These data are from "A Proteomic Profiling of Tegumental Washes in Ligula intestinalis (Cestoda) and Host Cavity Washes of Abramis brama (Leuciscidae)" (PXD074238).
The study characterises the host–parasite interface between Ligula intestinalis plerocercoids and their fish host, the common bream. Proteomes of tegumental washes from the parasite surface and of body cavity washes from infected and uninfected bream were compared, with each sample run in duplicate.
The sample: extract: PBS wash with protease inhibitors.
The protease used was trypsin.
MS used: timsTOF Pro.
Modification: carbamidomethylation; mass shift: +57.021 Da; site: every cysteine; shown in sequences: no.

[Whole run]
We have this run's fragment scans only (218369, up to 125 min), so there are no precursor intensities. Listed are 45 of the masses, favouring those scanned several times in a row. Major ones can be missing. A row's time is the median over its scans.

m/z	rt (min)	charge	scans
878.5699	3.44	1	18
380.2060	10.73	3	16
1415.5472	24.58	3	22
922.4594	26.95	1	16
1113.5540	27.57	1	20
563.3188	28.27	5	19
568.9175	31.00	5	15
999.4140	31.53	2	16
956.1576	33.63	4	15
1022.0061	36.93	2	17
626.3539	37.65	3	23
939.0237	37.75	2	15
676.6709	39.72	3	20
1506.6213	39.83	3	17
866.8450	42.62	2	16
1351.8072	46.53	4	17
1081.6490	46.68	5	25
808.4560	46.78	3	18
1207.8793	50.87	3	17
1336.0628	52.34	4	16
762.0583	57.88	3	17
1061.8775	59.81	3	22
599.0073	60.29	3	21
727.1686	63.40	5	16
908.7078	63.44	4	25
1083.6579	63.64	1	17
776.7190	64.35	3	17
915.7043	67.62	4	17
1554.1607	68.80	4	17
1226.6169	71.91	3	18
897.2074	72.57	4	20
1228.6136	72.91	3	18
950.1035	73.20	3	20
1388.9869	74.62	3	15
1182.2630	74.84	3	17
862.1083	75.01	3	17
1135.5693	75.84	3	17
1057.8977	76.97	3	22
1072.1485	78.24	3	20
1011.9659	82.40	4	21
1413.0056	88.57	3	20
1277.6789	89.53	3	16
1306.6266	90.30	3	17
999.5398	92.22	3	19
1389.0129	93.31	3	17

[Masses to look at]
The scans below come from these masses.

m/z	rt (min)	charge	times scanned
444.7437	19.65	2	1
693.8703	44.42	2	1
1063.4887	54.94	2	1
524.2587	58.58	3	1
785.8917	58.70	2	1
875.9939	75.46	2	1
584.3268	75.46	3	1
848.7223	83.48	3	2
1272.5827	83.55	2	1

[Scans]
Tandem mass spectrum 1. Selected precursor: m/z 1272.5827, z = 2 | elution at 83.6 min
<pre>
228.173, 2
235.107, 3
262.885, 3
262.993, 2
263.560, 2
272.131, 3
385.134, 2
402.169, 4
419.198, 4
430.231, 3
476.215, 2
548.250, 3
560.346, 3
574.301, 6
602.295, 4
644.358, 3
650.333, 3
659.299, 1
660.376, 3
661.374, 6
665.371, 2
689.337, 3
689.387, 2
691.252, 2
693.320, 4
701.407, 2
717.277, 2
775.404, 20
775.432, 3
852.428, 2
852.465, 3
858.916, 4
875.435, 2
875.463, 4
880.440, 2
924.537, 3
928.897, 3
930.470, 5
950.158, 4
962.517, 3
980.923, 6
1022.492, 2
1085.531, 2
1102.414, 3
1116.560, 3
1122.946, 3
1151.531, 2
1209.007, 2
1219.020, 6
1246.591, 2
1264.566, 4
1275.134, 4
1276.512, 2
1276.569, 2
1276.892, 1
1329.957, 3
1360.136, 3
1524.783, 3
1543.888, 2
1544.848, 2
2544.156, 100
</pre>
Top candidate: VKDFGIDPENMFEFWDWVGGR
Certainty: probable, 90%
Also possible: none found
Fragment matches:
mz,ion
228.173,b2
660.376,b6
689.337,y6
775.404,b7
875.435,y7
1022.492,y8
1151.531,y9
1246.591,b11

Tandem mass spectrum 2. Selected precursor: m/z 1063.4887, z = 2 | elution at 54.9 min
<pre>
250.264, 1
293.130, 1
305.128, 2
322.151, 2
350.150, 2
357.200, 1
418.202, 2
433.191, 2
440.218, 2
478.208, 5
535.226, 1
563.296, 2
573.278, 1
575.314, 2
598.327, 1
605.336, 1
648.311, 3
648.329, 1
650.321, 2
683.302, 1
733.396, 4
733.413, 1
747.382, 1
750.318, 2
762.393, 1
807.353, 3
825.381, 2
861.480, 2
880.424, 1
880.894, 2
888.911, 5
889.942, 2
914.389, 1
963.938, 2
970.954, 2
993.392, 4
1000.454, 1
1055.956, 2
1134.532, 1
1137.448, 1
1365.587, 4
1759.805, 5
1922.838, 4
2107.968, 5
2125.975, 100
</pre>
Top candidate: WYQIGIVSWGEGCDRDGK
Certainty: probable, 90%
Also possible: none found
Fragment matches:
mz,ion
322.151,a2
350.150,b2
478.208,b3
573.278,b4-H2O
648.311,b5
683.302,y12(2+)
750.318,y6
807.353,y7
880.424,y16-NH3(2+)
888.911,y16(2+)
993.392,y9
1365.587,y12
1759.805,y16-NH3
1922.838,b16
2125.975,p

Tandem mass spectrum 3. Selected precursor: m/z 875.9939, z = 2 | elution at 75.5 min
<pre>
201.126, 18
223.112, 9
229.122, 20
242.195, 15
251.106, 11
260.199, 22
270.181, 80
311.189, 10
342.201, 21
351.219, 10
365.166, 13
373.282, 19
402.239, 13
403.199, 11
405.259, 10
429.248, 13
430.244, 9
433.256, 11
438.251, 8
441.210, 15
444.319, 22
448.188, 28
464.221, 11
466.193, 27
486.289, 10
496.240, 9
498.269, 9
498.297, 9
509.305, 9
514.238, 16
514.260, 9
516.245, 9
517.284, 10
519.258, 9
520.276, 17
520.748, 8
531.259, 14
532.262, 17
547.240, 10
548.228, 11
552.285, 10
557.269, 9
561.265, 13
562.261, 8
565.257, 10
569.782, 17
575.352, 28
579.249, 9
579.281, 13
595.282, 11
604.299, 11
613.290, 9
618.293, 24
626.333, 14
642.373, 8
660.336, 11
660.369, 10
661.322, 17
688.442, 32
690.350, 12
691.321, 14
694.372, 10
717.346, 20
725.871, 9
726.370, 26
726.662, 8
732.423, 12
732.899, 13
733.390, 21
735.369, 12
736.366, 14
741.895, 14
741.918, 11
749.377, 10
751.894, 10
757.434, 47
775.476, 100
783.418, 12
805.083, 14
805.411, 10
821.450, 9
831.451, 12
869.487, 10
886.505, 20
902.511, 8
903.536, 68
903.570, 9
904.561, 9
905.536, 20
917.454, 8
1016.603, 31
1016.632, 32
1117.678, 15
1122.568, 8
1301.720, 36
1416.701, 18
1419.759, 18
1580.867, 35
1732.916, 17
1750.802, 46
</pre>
Top candidate: AVVYSNTIQSIMAIIK
Certainty: secure, 99%
Also possible: none found
Fragment matches:
mz,ion
260.199,y2
270.181,b3
373.282,y3
403.199,internal SIMA
444.319,y4
466.193,internal YSNT
520.276,b5
575.352,y5
688.442,y6
732.899,y13-NH3(2+)
735.369,b7
775.476,y7
886.505,y8-NH3
903.536,y8
1117.678,y10
1301.720,y12-NH3
1580.867,y14

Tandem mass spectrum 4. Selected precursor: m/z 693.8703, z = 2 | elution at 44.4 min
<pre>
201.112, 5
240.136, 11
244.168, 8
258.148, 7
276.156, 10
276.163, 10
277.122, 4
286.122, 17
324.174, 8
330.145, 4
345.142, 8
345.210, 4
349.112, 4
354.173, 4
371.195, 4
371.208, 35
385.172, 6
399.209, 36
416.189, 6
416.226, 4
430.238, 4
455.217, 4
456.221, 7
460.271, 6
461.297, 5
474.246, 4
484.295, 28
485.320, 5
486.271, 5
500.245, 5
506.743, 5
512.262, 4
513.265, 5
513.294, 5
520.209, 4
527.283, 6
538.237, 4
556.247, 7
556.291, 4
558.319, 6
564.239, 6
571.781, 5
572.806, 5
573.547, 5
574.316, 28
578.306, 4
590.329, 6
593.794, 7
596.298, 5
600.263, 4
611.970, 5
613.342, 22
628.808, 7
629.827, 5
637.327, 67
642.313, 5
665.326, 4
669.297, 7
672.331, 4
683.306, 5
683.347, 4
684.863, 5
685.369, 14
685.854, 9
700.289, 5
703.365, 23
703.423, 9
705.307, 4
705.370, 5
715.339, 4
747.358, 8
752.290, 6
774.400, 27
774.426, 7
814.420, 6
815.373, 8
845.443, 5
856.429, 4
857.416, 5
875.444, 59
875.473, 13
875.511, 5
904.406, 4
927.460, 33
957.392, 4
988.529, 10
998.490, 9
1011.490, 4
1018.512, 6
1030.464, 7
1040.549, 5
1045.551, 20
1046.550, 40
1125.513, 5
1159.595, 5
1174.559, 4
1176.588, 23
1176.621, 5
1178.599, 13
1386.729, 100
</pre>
Top candidate: LPMGITAENLAEK
Certainty: secure, 99%
Also possible: none found
Fragment matches:
mz,ion
258.148,y2-H2O
276.156,y2
286.122,internal PMG
324.174,b3-H2O
371.208,a4
399.209,b4
460.271,y4
574.316,y5
613.342,b6
628.808,y12-NH3(2+)
637.327,y12(2+)
684.863,p-H2O(2+)
703.365,y6
774.400,y7
875.444,y8
927.460,b9
988.529,y9
1040.549,b10
1045.551,y10
1176.588,y11
1386.729,p

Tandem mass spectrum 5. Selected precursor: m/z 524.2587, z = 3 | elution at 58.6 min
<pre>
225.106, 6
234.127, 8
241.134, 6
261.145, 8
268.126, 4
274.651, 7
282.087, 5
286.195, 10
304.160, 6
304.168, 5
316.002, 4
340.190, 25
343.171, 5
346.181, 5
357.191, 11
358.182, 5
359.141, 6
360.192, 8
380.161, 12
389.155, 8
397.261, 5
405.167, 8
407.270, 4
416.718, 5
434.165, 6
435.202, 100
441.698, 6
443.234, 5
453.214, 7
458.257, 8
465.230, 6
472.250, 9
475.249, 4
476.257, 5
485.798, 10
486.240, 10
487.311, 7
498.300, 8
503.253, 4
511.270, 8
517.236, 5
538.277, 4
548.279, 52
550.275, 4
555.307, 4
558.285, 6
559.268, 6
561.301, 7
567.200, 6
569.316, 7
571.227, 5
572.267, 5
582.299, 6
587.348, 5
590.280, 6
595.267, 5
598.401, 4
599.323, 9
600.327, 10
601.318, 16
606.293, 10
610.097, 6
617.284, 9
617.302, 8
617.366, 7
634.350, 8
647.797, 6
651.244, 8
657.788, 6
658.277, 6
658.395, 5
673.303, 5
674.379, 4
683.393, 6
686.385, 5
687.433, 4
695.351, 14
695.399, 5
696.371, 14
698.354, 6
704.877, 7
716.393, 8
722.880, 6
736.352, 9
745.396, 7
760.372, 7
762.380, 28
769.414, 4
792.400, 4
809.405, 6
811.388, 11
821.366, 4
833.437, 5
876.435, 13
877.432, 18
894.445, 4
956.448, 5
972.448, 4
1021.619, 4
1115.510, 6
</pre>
Top candidate: KMPELYNFLMER
Certainty: secure, 99%
Also possible: none found
Fragment matches:
mz,ion
274.651,y4(2+)
304.160,y2
357.191,b3
435.202,y3
486.240,b4
503.253,b8-H2O(2+)
548.279,y4
582.299,b5-NH3
599.323,b5
695.351,y5
762.380,b6
809.405,y6
876.435,b7
972.448,y7

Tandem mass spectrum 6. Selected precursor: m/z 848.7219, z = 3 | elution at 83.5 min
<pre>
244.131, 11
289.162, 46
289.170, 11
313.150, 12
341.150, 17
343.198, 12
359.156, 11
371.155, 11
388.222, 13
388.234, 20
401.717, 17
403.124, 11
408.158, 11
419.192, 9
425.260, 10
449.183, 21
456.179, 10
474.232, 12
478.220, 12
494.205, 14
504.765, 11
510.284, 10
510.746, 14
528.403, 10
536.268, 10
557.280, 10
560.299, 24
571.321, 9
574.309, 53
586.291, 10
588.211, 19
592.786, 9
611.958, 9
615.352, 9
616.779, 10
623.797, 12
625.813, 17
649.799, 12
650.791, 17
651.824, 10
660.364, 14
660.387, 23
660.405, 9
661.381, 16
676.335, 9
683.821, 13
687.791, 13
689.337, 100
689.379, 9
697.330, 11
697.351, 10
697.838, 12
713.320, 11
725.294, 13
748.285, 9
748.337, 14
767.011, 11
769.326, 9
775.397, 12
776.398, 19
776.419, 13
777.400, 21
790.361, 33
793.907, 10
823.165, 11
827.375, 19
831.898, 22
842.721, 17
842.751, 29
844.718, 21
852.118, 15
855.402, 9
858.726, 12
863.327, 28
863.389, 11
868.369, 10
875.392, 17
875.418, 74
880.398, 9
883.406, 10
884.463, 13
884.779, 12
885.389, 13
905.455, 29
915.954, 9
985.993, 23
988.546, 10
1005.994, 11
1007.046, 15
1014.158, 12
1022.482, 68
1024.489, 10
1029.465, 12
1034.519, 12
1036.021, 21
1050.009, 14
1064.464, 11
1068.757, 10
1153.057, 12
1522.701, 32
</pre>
The same neutral mass as scan 1, in a different charge state and at about the same time. The peaks in common include scan 1's b6, b7, y6, y7 and y8.
Top candidate: VKDFGIDPENMFEFWDWVGGR
Certainty: secure, 99%
Also possible: none found
Fragment matches:
mz,ion
289.162,y3
343.198,b3
388.234,y4
408.158,internal MFE
449.183,internal FWD
557.280,y5-NH3
574.309,y5
623.797,b11(2+)
649.799,y10(2+)
660.364,b6
689.337,y6
697.330,b12(2+)
697.838,b12(2+) iso1
775.397,b7
842.721,p-H2O(3+)
875.418,y7
885.389,y14(2+)
1022.482,y8
1522.701,b13

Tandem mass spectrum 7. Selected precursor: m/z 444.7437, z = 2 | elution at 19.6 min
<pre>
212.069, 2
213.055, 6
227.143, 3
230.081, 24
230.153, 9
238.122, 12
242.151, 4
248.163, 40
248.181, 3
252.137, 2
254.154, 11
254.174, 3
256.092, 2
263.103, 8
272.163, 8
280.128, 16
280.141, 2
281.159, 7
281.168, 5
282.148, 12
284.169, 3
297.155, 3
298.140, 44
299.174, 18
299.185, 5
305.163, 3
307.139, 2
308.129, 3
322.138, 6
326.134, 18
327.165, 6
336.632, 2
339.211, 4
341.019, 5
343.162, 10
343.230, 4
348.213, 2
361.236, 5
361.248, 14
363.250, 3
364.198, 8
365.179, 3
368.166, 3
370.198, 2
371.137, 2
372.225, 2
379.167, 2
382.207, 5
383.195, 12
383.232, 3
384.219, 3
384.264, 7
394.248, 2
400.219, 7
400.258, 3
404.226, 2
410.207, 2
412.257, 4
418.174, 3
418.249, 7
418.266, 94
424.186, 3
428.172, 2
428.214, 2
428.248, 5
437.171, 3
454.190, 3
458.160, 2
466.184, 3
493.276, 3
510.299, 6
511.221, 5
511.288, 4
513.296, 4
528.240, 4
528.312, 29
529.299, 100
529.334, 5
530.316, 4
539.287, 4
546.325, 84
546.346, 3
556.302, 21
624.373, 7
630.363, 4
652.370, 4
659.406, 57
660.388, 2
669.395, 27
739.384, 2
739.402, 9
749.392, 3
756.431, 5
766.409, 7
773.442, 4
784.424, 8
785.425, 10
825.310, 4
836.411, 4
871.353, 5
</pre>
Top candidate: not identified

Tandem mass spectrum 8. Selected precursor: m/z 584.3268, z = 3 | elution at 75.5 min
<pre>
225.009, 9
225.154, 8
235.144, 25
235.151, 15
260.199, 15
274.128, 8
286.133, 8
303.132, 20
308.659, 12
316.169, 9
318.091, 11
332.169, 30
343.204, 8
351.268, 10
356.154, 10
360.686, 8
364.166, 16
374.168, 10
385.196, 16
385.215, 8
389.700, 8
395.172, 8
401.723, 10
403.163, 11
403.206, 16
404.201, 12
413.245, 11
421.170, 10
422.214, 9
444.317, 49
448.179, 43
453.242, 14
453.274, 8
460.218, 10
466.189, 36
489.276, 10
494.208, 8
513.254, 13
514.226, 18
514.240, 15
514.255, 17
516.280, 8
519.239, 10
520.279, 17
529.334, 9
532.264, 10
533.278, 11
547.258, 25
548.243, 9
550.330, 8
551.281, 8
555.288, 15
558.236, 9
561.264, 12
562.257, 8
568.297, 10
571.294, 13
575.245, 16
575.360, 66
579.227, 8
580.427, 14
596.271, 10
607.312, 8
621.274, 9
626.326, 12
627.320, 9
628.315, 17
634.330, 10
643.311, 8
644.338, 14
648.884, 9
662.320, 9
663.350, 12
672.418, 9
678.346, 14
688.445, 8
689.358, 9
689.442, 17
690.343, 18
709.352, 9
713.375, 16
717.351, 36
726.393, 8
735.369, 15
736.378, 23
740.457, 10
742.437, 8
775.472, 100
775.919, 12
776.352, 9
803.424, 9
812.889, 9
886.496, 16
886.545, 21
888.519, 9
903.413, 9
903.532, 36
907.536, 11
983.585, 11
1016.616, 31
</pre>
The same neutral mass as scan 3, at another charge and at about the same time. The peaks in common include scan 3's b5, b7, y2, y4, y5, y6, y7 and y8.
Top candidate: AVVYSNTIQSIMAIIK
Certainty: secure, 99%
Also possible: none found
Fragment matches:
mz,ion
260.199,y2
303.132,internal SNT
316.169,internal IMA
444.317,y4
520.279,b5
550.330,y10-H2O(2+)
575.360,y5
634.330,b6
688.445,y6
717.351,b7-H2O
735.369,b7
775.472,y7
886.496,y8-NH3
903.532,y8
1016.616,y9

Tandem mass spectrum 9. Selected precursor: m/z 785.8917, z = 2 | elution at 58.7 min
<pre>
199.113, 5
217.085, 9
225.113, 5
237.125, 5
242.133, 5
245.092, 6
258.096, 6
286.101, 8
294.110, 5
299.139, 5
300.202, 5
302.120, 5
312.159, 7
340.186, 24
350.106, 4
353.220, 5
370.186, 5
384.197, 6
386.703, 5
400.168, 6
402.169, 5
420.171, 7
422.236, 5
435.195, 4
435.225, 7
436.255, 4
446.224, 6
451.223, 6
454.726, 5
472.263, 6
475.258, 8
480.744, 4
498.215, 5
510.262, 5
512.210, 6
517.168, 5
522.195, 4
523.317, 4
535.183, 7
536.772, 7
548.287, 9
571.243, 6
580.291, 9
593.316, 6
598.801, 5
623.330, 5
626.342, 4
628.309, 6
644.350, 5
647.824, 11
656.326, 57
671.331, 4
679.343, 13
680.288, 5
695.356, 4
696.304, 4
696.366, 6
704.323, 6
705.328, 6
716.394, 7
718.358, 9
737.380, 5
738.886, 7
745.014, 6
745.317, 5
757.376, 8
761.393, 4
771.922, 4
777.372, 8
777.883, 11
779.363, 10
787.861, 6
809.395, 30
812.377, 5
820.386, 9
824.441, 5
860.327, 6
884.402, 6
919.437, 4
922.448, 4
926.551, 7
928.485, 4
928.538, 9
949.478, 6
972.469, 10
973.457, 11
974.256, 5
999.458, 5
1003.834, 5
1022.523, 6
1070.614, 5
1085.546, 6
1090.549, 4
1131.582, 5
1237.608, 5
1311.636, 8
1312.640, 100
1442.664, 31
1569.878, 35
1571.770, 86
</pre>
Same neutral mass as scan 5, at another charge and at about the same time. Recurring here: that scan's y3, y4, y5, y6 and y7.
Top candidate: KMPELYNFLMER
Certainty: secure, 99%
Also possible: none found
Fragment matches:
mz,ion
242.133,b2-H2O
435.195,y3
548.287,y4
598.801,y9-H2O(2+)
656.326,y10(2+)
695.356,y5
777.372,p-NH3(2+)
809.395,y6
972.469,y7
1085.546,y8
1311.636,y10
1442.664,y11

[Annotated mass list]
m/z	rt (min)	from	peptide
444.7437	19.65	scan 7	unknown
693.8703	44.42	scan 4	LPMGITAENLAEK
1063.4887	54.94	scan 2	WYQIGIVSWGEGCDRDGK
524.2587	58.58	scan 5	KMPELYNFLMER
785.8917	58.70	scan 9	KMPELYNFLMER
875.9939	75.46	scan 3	AVVYSNTIQSIMAIIK
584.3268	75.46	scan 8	AVVYSNTIQSIMAIIK
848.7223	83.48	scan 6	VKDFGIDPENMFEFWDWVGGR
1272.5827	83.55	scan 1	VKDFGIDPENMFEFWDWVGGR